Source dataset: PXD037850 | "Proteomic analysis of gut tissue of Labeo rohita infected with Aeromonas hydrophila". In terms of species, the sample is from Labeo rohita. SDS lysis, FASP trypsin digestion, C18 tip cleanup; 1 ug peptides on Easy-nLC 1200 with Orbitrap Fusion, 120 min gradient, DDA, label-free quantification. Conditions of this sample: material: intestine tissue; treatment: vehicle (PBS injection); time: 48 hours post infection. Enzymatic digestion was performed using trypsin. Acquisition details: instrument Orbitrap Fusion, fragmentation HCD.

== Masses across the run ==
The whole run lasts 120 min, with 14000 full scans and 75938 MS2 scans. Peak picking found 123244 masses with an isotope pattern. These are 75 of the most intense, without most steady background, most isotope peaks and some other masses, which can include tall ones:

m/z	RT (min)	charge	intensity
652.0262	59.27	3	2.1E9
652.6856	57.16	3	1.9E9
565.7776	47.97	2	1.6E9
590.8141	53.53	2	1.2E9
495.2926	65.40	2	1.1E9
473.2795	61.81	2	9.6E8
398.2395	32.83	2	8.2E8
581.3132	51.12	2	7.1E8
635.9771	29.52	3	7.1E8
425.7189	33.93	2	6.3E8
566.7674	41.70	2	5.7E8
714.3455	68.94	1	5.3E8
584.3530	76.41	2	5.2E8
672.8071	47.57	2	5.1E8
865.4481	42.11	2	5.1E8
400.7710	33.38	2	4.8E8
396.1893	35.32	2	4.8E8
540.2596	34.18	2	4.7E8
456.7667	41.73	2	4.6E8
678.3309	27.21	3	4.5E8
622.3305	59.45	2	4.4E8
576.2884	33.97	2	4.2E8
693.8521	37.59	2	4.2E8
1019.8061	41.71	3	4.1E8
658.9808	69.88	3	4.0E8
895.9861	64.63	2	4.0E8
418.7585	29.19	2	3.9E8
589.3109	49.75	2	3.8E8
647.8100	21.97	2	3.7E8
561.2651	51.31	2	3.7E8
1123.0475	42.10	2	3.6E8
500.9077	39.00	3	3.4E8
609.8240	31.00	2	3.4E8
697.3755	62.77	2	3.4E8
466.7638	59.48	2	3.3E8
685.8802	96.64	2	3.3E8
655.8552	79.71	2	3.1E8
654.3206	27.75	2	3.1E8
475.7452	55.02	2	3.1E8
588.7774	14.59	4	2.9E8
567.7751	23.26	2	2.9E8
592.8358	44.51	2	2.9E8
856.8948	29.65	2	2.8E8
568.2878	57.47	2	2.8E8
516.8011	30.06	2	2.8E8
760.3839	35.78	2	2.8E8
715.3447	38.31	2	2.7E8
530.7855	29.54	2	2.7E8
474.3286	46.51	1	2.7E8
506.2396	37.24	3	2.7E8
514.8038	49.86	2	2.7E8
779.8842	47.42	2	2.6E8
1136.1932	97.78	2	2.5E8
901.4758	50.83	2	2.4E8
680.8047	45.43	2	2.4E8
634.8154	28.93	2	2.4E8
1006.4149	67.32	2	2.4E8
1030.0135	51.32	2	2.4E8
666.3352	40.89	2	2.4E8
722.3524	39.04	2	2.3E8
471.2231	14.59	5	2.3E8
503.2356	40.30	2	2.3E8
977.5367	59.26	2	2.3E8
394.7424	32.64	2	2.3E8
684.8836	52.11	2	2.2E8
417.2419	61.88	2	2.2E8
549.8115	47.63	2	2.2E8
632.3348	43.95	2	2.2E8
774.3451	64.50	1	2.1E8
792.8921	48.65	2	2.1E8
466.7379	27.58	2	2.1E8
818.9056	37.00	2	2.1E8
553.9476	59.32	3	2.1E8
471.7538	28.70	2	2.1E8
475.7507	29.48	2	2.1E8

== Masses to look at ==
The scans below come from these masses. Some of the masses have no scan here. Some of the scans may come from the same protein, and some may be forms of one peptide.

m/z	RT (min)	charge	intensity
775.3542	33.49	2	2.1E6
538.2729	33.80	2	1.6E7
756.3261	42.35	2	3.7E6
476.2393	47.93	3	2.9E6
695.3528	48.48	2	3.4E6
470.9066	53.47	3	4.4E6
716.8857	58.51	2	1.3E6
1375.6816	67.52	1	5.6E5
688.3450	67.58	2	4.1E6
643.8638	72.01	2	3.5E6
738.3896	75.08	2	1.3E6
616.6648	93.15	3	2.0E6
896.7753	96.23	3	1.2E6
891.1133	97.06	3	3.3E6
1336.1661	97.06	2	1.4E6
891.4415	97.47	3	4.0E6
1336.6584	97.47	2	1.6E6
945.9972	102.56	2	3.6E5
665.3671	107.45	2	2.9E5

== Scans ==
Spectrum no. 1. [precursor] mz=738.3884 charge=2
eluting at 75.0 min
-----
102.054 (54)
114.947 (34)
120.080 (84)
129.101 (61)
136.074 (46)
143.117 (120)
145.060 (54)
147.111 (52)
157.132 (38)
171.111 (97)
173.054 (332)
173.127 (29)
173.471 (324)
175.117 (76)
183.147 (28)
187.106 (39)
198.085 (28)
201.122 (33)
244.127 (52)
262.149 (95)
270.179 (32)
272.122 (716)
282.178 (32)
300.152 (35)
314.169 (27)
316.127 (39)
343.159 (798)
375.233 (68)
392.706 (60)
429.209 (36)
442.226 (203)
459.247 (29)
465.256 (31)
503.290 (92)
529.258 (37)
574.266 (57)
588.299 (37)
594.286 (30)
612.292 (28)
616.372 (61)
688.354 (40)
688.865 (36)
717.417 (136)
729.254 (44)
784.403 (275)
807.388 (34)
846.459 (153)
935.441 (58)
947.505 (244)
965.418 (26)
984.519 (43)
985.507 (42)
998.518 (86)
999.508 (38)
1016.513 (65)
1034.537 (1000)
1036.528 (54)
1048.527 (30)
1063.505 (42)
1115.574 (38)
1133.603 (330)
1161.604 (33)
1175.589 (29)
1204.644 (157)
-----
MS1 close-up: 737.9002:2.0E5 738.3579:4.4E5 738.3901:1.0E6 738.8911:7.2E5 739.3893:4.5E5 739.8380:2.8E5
Hits:
  (+43.01)-EVAVSTETLQISR | highly likely
Labelled peaks:
- 102.054: imm. E
- 143.117: internal-VA-CO
- 145.060: a1
- 171.111: internal-VA
- 173.054: b1
- 173.127: internal-IS-CO
- 175.117: y1
- 187.106: internal-VS
- 201.122: internal-IS
- 244.127: a2
- 262.149: y2
- 270.179: internal-VAV
- 272.122: b2
- 343.159: b3
- 375.233: y3
- 442.226: b4
- 465.256: y8-H2O(2+)
- 503.290: y4
- 529.258: b5
- 612.292: b6-H2O
- 616.372: y5
- 717.417: y6
- 846.459: y7
- 947.505: y8
- 1034.537: y9
- 1133.603: y10
- 1204.644: y11

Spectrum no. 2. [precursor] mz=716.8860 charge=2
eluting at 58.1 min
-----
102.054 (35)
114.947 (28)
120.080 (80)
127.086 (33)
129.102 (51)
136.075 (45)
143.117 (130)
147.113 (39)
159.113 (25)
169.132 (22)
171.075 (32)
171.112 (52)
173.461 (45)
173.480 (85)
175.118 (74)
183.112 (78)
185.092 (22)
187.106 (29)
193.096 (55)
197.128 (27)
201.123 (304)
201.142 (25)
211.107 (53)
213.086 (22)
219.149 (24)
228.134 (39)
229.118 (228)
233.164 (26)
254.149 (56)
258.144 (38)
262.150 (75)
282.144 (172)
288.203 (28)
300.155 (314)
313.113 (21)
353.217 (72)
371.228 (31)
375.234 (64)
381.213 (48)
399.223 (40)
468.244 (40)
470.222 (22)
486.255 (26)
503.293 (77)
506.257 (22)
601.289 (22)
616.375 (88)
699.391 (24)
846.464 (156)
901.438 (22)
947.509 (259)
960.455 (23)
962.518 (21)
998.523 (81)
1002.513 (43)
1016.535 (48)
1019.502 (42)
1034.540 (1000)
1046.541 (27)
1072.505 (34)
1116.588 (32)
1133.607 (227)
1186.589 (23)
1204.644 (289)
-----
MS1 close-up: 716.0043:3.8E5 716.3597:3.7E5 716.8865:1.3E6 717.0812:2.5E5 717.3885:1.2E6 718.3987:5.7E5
Against scan 1, the neutral mass is about 43.00 Da lighter. Shared peaks include that scan's y3, y4, y5, y7, y8, y9, y10 and y11. Shifted by that mass: scan 1's b2 to 229.118, b3 to 300.155, b4 to 399.223, b5 to 486.255.
Hits:
  EVAVSTETLQISR | almost certain
Labelled peaks:
- 102.054: a1
- 143.117: internal-VA-CO
- 159.113: internal-VS-CO
- 171.112: internal-VA
- 175.118: y1
- 187.106: internal-VS
- 201.123: a2
- 211.107: b2-H2O
- 229.118: b2
- 258.144: internal-AVS
- 262.150: y2
- 282.144: b3-H2O
- 300.155: b3
- 371.228: a4
- 375.234: y3
- 381.213: b4-H2O
- 399.223: b4
- 468.244: b5-H2O
- 486.255: b5
- 503.293: y4
- 616.375: y5
- 846.464: y7
- 947.509: y8
- 1016.535: y9-H2O
- 1034.540: y9
- 1116.588: y10-NH3
- 1133.607: y10
- 1204.644: y11

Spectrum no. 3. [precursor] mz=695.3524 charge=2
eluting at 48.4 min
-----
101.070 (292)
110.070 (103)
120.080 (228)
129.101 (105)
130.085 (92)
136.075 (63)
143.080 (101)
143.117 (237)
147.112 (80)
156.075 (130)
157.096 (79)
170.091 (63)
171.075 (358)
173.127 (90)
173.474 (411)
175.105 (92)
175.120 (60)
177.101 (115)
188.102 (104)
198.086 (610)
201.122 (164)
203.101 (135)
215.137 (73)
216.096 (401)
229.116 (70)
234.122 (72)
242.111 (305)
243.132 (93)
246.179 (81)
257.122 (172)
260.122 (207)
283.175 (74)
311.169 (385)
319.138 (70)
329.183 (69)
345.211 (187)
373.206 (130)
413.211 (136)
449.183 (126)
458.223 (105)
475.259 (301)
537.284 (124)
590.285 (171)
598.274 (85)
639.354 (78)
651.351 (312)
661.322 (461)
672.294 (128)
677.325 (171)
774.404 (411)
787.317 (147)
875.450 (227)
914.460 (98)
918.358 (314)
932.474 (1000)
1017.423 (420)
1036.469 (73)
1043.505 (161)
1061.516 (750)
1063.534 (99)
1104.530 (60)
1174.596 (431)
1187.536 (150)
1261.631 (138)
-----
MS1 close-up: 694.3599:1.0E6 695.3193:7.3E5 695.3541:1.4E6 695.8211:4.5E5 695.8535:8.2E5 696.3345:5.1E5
Hits:
  (+57.02)-ASLEGTLADTQAR | highly likely
Labelled peaks:
- 101.070: a1
- 173.127: internal-SL-CO
- 175.120: y1
- 188.102: a2
- 198.086: b2-H2O
- 201.122: internal-SL
- 215.137: internal-TL
- 216.096: b2
- 243.132: internal-LE
- 311.169: b3-H2O
- 329.183: b3
- 458.223: b4
- 475.259: y4
- 590.285: y5
- 598.274: b6-H2O
- 661.322: y6
- 774.404: y7
- 875.450: y8
- 914.460: y9-H2O
- 932.474: y9
- 1043.505: y10-H2O
- 1061.516: y10
- 1174.596: y11
- 1261.631: y12

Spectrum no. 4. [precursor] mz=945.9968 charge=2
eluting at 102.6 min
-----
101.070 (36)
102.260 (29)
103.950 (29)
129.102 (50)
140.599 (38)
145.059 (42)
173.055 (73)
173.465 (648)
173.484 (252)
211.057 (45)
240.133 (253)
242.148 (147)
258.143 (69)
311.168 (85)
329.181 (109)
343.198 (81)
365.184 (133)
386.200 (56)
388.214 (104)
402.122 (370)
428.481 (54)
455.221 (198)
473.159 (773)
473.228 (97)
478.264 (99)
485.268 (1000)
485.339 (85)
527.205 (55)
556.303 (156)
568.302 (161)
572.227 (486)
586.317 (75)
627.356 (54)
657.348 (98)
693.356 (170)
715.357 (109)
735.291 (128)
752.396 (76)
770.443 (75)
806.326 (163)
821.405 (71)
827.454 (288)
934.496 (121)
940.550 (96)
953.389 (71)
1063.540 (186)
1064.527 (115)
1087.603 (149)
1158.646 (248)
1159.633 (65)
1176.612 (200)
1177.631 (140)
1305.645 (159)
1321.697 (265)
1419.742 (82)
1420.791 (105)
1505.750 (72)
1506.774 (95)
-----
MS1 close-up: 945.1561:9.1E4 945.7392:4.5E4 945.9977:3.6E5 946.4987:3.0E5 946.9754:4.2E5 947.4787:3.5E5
Hits:
  (+43.01)-TLQSLEIELQSQLSMK | highly likely
Labelled peaks:
- 101.070: imm. Q
- 129.102: y1-H2O
- 145.059: b1
- 240.133: b2-H2O
- 258.143: b2
- 311.168: internal-LQS-H2O
- 329.181: internal-LQS
- 365.184: y3
- 386.200: b3
- 455.221: b4-H2O
- 473.228: b4
- 478.264: y4
- 568.302: b5-H2O
- 586.317: b5
- 693.356: y6
- 715.357: b6
- 821.405: y7
- 934.496: y8
- 1063.540: y9
- 1176.612: y10
- 1305.645: y11

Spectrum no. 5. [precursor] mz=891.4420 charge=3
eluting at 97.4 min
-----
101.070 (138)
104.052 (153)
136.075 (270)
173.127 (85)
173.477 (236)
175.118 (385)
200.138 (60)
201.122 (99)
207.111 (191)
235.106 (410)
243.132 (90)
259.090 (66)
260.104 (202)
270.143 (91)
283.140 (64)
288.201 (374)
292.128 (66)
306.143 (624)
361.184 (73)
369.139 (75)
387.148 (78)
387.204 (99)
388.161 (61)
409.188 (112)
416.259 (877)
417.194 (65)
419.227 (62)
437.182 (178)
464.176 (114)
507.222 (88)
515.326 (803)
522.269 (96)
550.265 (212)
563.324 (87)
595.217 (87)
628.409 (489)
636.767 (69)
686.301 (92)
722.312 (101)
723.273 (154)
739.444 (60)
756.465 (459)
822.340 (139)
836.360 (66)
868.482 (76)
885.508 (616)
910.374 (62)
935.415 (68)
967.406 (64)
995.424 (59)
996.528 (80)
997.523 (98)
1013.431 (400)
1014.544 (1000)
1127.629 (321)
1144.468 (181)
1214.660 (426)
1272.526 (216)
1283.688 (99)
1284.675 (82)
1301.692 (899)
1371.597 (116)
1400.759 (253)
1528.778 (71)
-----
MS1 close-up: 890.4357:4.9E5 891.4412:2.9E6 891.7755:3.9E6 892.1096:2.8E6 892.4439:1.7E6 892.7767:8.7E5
Hits:
  YAAMLN(+0.98)GYQMQVSSLEEQLVQLR | highly likely
Labelled peaks:
- 101.070: imm. Q
- 104.052: imm. M
- 136.075: imm. Y
- 173.127: internal-SL-CO
- 175.118: y1
- 201.122: internal-SL
- 207.111: a2
- 235.106: b2
- 243.132: internal-LE
- 259.090: internal-EE
- 260.104: internal-QM
- 288.201: y2
- 292.128: internal-YQ
- 306.143: b3
- 369.139: internal-EEQ-H2O
- 387.148: internal-EEQ
- 387.204: internal-AAML
- 388.161: internal-QMQ
- 409.188: a4
- 416.259: y3
- 417.194: internal-SSLE
- 437.182: b4
- 464.176: internal-N(+0.98)GYQ
- 515.326: y4
- 522.269: a5
- 550.265: b5
- 628.409: y5
- 722.312: b7
- 739.444: y6-NH3
- 756.465: y6
- 868.482: y7-NH3
- 885.508: y7
- 995.424: b9-H2O
- 997.523: y8-NH3
- 1013.431: b9
- 1014.544: y8
- 1127.629: y9
- 1144.468: b10
- 1214.660: y10
- 1272.526: b11
- 1283.688: y11-H2O
- 1284.675: y11-NH3
- 1301.692: y11
- 1371.597: b12
- 1400.759: y12

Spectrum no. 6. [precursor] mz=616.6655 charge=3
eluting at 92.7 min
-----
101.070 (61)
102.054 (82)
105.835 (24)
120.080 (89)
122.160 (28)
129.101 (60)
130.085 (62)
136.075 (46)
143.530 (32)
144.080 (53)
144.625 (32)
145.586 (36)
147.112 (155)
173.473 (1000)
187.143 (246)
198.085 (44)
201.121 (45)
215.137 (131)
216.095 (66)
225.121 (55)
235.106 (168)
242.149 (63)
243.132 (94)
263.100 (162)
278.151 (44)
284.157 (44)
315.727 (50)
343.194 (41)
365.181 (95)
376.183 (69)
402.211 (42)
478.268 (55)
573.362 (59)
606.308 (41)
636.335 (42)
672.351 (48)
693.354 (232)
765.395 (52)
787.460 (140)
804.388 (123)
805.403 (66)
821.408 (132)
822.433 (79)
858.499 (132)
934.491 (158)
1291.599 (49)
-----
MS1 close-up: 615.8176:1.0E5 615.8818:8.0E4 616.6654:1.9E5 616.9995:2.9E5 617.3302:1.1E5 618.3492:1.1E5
Relative to scan 4, this peptide measures about 43.00 Da lighter. Recurring here: scan 4's y3, y4, y6, y7 and y8. Moved by the same mass: scan 4's b2 to 215.137, b3 to 343.194, b6 to 672.351.
Hits:
  TLQSLEIELQSQLSMK | almost certain
Labelled peaks:
- 101.070: imm. Q
- 102.054: imm. E
- 129.101: y1-H2O
- 130.085: y1-NH3
- 147.112: y1
- 187.143: a2
- 215.137: b2
- 278.151: y2
- 343.194: b3
- 365.181: y3
- 478.268: y4
- 672.351: b6
- 693.354: y6
- 804.388: y7-NH3
- 821.408: y7
- 934.491: y8

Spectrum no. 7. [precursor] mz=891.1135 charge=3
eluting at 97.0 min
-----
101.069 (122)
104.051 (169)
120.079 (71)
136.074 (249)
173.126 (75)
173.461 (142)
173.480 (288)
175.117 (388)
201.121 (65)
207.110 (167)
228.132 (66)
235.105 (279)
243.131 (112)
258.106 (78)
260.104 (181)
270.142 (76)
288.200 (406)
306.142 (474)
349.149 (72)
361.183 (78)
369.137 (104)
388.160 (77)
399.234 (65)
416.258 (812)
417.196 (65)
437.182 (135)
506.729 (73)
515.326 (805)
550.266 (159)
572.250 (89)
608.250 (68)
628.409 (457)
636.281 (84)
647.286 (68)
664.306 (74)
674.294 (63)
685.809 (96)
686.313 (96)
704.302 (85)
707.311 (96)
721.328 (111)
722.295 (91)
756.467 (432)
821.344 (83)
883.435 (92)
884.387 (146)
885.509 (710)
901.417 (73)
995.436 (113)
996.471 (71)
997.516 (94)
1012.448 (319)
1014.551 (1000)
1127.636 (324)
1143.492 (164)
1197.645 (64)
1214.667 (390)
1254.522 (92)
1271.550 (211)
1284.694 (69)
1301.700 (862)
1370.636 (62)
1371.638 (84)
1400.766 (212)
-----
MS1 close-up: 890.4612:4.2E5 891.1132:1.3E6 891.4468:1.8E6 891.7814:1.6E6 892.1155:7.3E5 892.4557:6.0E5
Against scan 5, the neutral mass is about 0.99 Da lighter. Recurring here: scan 5's y5, y6, y7, y8, y9, y10, y11 and y12. Shifted by that mass: that scan's b7 to 721.328, b9 to 1012.448, b10 to 1143.492, b11 to 1271.550.
Hits:
  YAAMLNGYQMQVSSLEEQLVQLR | almost certain
Labelled peaks:
- 101.069: imm. Q
- 104.051: imm. M
- 136.074: imm. Y
- 173.126: internal-SL-CO
- 175.117: y1
- 201.121: internal-SL
- 207.110: a2
- 228.132: internal-LN
- 235.105: b2
- 243.131: internal-LE
- 258.106: internal-EQ
- 260.104: internal-QM
- 288.200: y2
- 306.142: b3
- 349.149: internal-GYQ
- 388.160: internal-QMQ
- 399.234: y3-NH3
- 416.258: y3
- 417.196: internal-SSLE
- 437.182: b4
- 515.326: y4
- 550.266: b5
- 628.409: y5
- 647.286: b6-NH3
- 664.306: b6
- 704.302: b7-NH3
- 721.328: b7
- 756.467: y6
- 884.387: b8
- 885.509: y7
- 997.516: y8-NH3
- 1012.448: b9
- 1014.551: y8
- 1127.636: y9
- 1143.492: b10
- 1197.645: y10-NH3
- 1214.667: y10
- 1254.522: b11-NH3
- 1271.550: b11
- 1301.700: y11
- 1400.766: y12

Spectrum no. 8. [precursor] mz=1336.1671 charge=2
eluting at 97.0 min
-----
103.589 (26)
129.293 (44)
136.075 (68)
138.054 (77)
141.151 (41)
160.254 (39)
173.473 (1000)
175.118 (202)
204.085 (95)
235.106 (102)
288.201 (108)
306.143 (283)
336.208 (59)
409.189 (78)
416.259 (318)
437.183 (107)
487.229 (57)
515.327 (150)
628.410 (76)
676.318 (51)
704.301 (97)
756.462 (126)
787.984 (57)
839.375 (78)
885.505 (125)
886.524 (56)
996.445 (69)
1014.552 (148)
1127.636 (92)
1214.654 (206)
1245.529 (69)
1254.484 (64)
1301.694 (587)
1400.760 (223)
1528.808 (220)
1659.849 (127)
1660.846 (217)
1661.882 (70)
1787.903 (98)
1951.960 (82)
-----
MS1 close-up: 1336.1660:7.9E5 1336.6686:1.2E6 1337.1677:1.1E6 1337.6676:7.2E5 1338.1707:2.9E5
The same neutral mass as scan 7, at another charge and at about the same time. The peaks in common include that scan's y5, y6, y7, y8, y9, y10, y11 and y12.
Hits:
  YAAMLNGYQMQVSSLEEQLVQLR | almost certain
Labelled peaks:
- 136.075: imm. Y
- 175.118: y1
- 235.106: b2
- 288.201: y2
- 306.143: b3
- 409.189: a4
- 416.259: y3
- 437.183: b4
- 487.229: internal-QMQV
- 515.327: y4
- 628.410: y5
- 704.301: b7-NH3
- 756.462: y6
- 885.505: y7
- 1014.552: y8
- 1127.636: y9
- 1214.654: y10
- 1301.694: y11
- 1400.760: y12
- 1528.808: y13
- 1659.849: y14
- 1660.846: y14 M+1
- 1787.903: y15

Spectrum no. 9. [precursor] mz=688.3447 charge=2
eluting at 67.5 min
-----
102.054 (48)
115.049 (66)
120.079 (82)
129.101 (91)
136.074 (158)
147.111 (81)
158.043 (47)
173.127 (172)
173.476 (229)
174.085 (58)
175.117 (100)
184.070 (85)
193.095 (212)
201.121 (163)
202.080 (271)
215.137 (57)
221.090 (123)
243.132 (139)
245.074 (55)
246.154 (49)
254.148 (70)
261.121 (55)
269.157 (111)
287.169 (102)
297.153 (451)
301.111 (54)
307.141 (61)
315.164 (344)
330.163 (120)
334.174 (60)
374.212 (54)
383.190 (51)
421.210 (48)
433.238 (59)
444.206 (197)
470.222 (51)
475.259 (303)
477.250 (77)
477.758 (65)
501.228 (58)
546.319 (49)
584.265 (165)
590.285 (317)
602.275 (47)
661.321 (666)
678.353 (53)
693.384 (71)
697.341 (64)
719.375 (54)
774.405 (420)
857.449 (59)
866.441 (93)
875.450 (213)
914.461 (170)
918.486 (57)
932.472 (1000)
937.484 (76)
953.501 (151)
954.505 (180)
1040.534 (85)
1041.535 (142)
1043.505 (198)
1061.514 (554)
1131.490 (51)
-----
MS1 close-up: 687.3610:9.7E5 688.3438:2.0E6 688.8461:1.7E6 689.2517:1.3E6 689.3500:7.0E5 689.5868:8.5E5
Against scan 3, this peptide measures about 14.02 Da lighter. The peaks in common include that scan's y1, y4, y5, y6, y7, y8, y9 and y10. Shifted by that mass: scan 3's b2 to 202.080, b3 to 315.164, b4 to 444.206.
Hits:
  (+43.01)-ASLEGTLADTQAR | highly likely
Labelled peaks:
- 102.054: imm. E
- 115.049: b1
- 173.127: internal-SL-CO
- 174.085: a2
- 175.117: y1
- 184.070: b2-H2O
- 201.121: internal-SL
- 202.080: b2
- 215.137: internal-TL
- 243.132: internal-LE
- 246.154: y2
- 287.169: a3
- 297.153: b3-H2O
- 315.164: b3
- 330.163: internal-SLE
- 374.212: y3
- 444.206: b4
- 475.259: y4
- 501.228: b5
- 584.265: b6-H2O
- 590.285: y5
- 602.275: b6
- 661.321: y6
- 697.341: b7-H2O
- 774.405: y7
- 875.450: y8
- 914.461: y9-H2O
- 932.472: y9
- 1043.505: y10-H2O
- 1061.514: y10

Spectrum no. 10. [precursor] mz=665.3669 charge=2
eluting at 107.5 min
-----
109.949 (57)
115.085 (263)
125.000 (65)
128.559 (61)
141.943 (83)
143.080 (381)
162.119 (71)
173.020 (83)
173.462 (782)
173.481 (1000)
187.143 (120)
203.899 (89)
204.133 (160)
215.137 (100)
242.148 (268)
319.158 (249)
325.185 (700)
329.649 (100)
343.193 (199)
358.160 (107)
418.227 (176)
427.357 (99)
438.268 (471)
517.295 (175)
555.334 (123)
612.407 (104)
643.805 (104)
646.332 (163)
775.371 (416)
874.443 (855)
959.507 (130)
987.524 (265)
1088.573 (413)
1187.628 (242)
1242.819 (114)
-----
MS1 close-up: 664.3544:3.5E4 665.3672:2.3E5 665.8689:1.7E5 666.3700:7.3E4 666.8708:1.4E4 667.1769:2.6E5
Hits:
  (+43.01)-VVTIVEEVVDGK | highly likely
Labelled peaks:
- 115.085: a1
- 143.080: b1
- 187.143: internal-TI-CO
- 204.133: y2
- 215.137: internal-TI
- 242.148: b2
- 319.158: y3
- 325.185: b3-H2O
- 343.193: b3
- 358.160: internal-VEE
- 418.227: y4
- 438.268: b4-H2O
- 517.295: y5
- 646.332: y6
- 775.371: y7
- 874.443: y8
- 987.524: y9
- 1088.573: y10
- 1187.628: y11

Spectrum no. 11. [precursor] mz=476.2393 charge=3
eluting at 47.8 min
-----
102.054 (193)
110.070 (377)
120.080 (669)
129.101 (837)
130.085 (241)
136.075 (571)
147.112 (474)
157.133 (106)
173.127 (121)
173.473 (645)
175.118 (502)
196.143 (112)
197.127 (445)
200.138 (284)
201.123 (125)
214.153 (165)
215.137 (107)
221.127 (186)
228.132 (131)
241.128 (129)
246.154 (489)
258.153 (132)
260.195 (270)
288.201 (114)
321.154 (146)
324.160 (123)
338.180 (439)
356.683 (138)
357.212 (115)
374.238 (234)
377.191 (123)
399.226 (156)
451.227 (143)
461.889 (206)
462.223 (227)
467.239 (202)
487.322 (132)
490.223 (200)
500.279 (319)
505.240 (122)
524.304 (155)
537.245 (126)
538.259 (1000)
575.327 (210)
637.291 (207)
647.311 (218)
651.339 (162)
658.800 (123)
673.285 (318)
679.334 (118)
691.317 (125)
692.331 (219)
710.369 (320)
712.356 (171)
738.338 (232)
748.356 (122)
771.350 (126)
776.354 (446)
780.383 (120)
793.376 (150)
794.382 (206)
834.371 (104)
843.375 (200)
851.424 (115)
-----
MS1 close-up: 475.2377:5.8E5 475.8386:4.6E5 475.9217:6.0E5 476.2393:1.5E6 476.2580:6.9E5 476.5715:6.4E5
Hits:
  TRLEM(+15.99)EIAEYR | almost certain
Labelled peaks:
- 102.054: imm. E
- 136.075: imm. Y
- 175.118: y1
- 241.128: b2-NH3
- 258.153: b2
- 321.154: y2-NH3
- 324.160: b5(2+)
- 338.180: y2
- 500.279: b4
- 538.259: y4
- 647.311: b5
- 651.339: y5
- 712.356: b6-CH4SO
- 748.356: a6
- 776.354: b6
- 780.383: y6
Probably co-isolated: VPAHAVITFEDAR/3 at m/z 475.92, with b2 197.127, y2 246.154, y4 490.223, b6 575.327, y5 637.291, y6 738.338, y7 851.424

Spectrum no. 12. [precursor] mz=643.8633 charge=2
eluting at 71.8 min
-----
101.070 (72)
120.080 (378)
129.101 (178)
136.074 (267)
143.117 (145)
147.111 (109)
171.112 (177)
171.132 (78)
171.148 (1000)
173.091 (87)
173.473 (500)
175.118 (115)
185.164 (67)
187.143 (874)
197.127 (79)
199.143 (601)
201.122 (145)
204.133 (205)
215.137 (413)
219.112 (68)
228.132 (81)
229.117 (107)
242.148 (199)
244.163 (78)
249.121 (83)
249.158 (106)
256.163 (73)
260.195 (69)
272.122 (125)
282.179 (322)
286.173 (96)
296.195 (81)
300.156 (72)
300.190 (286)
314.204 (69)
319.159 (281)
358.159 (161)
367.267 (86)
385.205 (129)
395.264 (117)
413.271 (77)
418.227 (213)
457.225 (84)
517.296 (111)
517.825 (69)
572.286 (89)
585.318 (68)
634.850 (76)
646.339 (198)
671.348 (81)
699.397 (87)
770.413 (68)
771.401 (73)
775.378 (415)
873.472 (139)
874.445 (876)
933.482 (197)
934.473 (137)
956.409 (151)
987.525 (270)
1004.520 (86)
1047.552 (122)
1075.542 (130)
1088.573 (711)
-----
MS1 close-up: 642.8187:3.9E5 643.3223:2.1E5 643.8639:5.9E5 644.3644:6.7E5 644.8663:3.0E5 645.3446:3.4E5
Compared with scan 10, the neutral mass is about 43.01 Da lighter. The peaks in common include that scan's y3, y4, y5, y6, y7, y8, y9 and y10. Moved by the same mass: scan 10's b2 to 199.143, b3 to 300.190.
Hits:
  VVTIVEEVVDGK | almost certain
Labelled peaks:
- 129.101: y1-H2O
- 147.111: y1
- 171.148: a2
- 187.143: internal-TI-CO
- 197.127: internal-TI-H2O
- 199.143: b2
- 201.122: internal-VT
- 204.133: y2
- 215.137: internal-TI
- 229.117: internal-VE
- 272.122: internal-VDG
- 282.179: b3-H2O
- 296.195: internal-VTI-H2O
- 300.190: b3
- 314.204: internal-VTI
- 319.159: y3
- 358.159: internal-VEE
- 395.264: b4-H2O
- 413.271: b4
- 418.227: y4
- 457.225: internal-VEEV
- 517.296: y5
- 585.318: y11-H2O(2+)
- 634.850: p-H2O(2+)
- 646.339: y6
- 775.378: y7
- 874.445: y8
- 987.525: y9
- 1088.573: y10

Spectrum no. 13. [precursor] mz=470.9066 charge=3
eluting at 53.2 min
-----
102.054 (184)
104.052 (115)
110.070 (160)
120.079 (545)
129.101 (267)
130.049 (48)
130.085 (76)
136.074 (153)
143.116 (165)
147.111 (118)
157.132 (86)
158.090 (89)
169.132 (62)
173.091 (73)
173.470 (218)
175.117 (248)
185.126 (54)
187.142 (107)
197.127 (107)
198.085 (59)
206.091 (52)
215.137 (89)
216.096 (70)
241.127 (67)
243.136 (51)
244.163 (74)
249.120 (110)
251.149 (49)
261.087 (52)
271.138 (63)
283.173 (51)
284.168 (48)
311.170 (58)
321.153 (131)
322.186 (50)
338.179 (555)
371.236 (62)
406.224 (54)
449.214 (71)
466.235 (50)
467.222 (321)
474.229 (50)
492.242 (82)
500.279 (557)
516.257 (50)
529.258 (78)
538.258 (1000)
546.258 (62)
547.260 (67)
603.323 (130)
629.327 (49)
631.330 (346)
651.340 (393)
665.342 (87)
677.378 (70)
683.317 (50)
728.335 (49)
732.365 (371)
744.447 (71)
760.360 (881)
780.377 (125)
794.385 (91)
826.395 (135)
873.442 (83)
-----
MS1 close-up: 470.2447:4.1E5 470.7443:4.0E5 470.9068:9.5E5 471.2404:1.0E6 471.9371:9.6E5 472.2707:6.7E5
Relative to scan 11, this peptide measures about 16.00 Da lighter. Shared peaks include that scan's b4, y1, y2, y4, y5 and y6. Shifted by that mass: scan 11's b6 to 760.360.
Hits:
  TRLEMEIAEYR | almost certain
Labelled peaks:
- 102.054: imm. E
- 104.052: imm. M
- 136.074: imm. Y
- 157.132: internal-IA-CO
- 158.090: y1-NH3
- 175.117: y1
- 185.126: internal-IA
- 241.127: b2-NH3
- 261.087: internal-EM
- 321.153: y2-NH3
- 338.179: y2
- 371.236: b3
- 449.214: y3-H2O
- 467.222: y3
- 500.279: b4
- 538.258: y4
- 651.340: y5
- 732.365: a6
- 760.360: b6
- 780.377: y6
- 873.442: b7

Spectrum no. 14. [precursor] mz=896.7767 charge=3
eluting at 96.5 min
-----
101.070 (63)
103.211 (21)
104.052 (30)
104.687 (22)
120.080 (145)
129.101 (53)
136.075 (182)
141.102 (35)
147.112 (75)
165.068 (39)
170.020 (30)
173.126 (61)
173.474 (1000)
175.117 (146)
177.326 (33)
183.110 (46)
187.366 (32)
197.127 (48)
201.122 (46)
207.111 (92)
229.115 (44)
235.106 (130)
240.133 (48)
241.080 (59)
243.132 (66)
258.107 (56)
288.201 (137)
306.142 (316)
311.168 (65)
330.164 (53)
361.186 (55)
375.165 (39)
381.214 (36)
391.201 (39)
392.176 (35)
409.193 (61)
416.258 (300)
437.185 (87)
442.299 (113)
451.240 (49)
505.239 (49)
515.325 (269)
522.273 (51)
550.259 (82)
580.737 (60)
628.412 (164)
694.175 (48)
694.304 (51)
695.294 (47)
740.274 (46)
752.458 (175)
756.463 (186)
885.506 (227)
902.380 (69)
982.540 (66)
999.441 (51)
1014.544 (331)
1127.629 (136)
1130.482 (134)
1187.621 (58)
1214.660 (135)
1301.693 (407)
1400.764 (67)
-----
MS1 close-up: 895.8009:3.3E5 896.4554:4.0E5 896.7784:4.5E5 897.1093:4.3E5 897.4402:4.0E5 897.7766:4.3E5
Compared with scan 5, this peptide measures about 16.00 Da heavier. Recurring here: scan 5's y5, y6, y7, y8, y9, y10, y11 and y12.
Hits:
  YAAMLN(+0.98)GYQM(+15.99)QVSSLEEQLVQLR | more likely than not
  YAAMLNGYQM(+15.99)QVSSLEEQLVQLR selected as M+1 | less likely
Deamidation and a 13C precursor both add about 1 Da.
Labelled peaks for the first candidate:
- 101.070: imm. Q
- 104.052: imm. M
- 136.075: imm. Y
- 173.126: internal-SL-CO
- 175.117: y1
- 183.110: internal-SL-H2O
- 201.122: internal-SL
- 207.111: a2
- 229.115: internal-LN(+0.98)
- 235.106: b2
- 243.132: internal-LE
- 258.107: internal-EQ
- 288.201: y2
- 306.142: b3
- 330.164: internal-SLE
- 375.165: internal-M(+15.99)QV
- 416.258: y3
- 437.185: b4
- 515.325: y4
- 522.273: a5
- 550.259: b5
- 628.412: y5
- 756.463: y6
- 885.506: y7
- 1014.544: y8
- 1127.629: y9
- 1214.660: y10
- 1301.693: y11
- 1400.764: y12

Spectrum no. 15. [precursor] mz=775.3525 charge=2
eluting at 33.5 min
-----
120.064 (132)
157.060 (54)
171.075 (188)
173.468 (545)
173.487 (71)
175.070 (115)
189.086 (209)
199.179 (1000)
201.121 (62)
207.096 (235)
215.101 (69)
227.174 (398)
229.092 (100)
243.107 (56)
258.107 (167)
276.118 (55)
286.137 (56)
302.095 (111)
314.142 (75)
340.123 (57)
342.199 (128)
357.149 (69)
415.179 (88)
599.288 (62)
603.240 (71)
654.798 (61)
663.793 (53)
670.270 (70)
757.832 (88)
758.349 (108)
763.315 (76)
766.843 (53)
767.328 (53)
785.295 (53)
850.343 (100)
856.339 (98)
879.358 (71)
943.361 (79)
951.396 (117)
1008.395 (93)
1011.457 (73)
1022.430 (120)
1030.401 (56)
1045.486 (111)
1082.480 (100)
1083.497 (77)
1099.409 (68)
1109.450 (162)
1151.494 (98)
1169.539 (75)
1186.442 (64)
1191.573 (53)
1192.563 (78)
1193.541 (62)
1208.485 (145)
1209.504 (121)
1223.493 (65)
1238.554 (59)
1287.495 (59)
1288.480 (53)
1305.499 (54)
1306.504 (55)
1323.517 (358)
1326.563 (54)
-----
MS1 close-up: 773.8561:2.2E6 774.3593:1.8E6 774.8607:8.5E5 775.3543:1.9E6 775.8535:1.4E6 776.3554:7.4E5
Hits:
  LLDGEATSHSASSSST | almost certain
Labelled peaks:
- 120.064: y1
- 157.060: internal-SS-H2O
- 175.070: internal-SS
- 189.086: y2-H2O
- 199.179: a2
- 207.096: y2
- 227.174: b2
- 258.107: internal-GEA
- 276.118: y3-H2O
- 286.137: internal-LDG
- 302.095: internal-DGE
- 342.199: b3
- 415.179: internal-LDGE
- 763.315: y8
- 850.343: y9
- 951.396: y10
- 1011.457: b10
- 1022.430: y11
- 1169.539: b12
- 1208.485: y13
- 1238.554: b13-H2O
- 1305.499: y14-H2O
- 1306.504: y14-H2O M+1
- 1323.517: y14

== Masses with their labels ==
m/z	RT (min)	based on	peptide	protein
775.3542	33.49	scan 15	LLDGEATSHSASSSST	Type I cytoskeletal 13-like protein (A0A498LA53)
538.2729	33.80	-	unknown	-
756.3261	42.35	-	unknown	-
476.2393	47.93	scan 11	TRLEM(+15.99)EIAEYR	Type I cytoskeletal 13-like protein (A0A498LA53)
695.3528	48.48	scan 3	(+57.02)-ASLEGTLADTQAR	Type I cytoskeletal 13-like protein (A0A498LA53)
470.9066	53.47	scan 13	TRLEMEIAEYR	Type I cytoskeletal 13-like protein (A0A498LA53)
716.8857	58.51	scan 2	EVAVSTETLQISR	Type I cytoskeletal 13-like protein (A0A498LA53)
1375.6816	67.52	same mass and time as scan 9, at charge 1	(+43.01)-ASLEGTLADTQAR	Type I cytoskeletal 13-like protein (A0A498LA53)
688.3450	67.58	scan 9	(+43.01)-ASLEGTLADTQAR	Type I cytoskeletal 13-like protein (A0A498LA53)
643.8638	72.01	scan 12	VVTIVEEVVDGK	Type I cytoskeletal 13-like protein (A0A498LA53)
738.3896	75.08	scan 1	(+43.01)-EVAVSTETLQISR	Type I cytoskeletal 13-like protein (A0A498LA53)
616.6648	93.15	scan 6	TLQSLEIELQSQLSMK	Type I cytoskeletal 13-like protein (A0A498LA53)
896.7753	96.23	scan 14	YAAMLN(+0.98)GYQM(+15.99)QVSSLEEQLVQLR (uncertain)	Type I cytoskeletal 13-like protein (A0A498LA53)
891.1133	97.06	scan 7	YAAMLNGYQMQVSSLEEQLVQLR	Type I cytoskeletal 13-like protein (A0A498LA53)
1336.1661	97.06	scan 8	YAAMLNGYQMQVSSLEEQLVQLR	Type I cytoskeletal 13-like protein (A0A498LA53)
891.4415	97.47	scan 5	YAAMLN(+0.98)GYQMQVSSLEEQLVQLR	Type I cytoskeletal 13-like protein (A0A498LA53)
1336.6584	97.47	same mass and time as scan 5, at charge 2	YAAMLN(+0.98)GYQMQVSSLEEQLVQLR	Type I cytoskeletal 13-like protein (A0A498LA53)
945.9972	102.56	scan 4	(+43.01)-TLQSLEIELQSQLSMK	Type I cytoskeletal 13-like protein (A0A498LA53)
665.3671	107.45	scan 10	(+43.01)-VVTIVEEVVDGK	Type I cytoskeletal 13-like protein (A0A498LA53)

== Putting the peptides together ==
- Scans 1, 2, 3, 4, 5, 6, 7, 8, 9, 10, 11, 12, 13, 14 and 15: 7 peptides of Type I cytoskeletal 13-like protein (ROHU_035635, A0A498LA53). These scans cover residues 282-294, 303-354, 372-382, 384-399 and 406-417 of its 434 residues.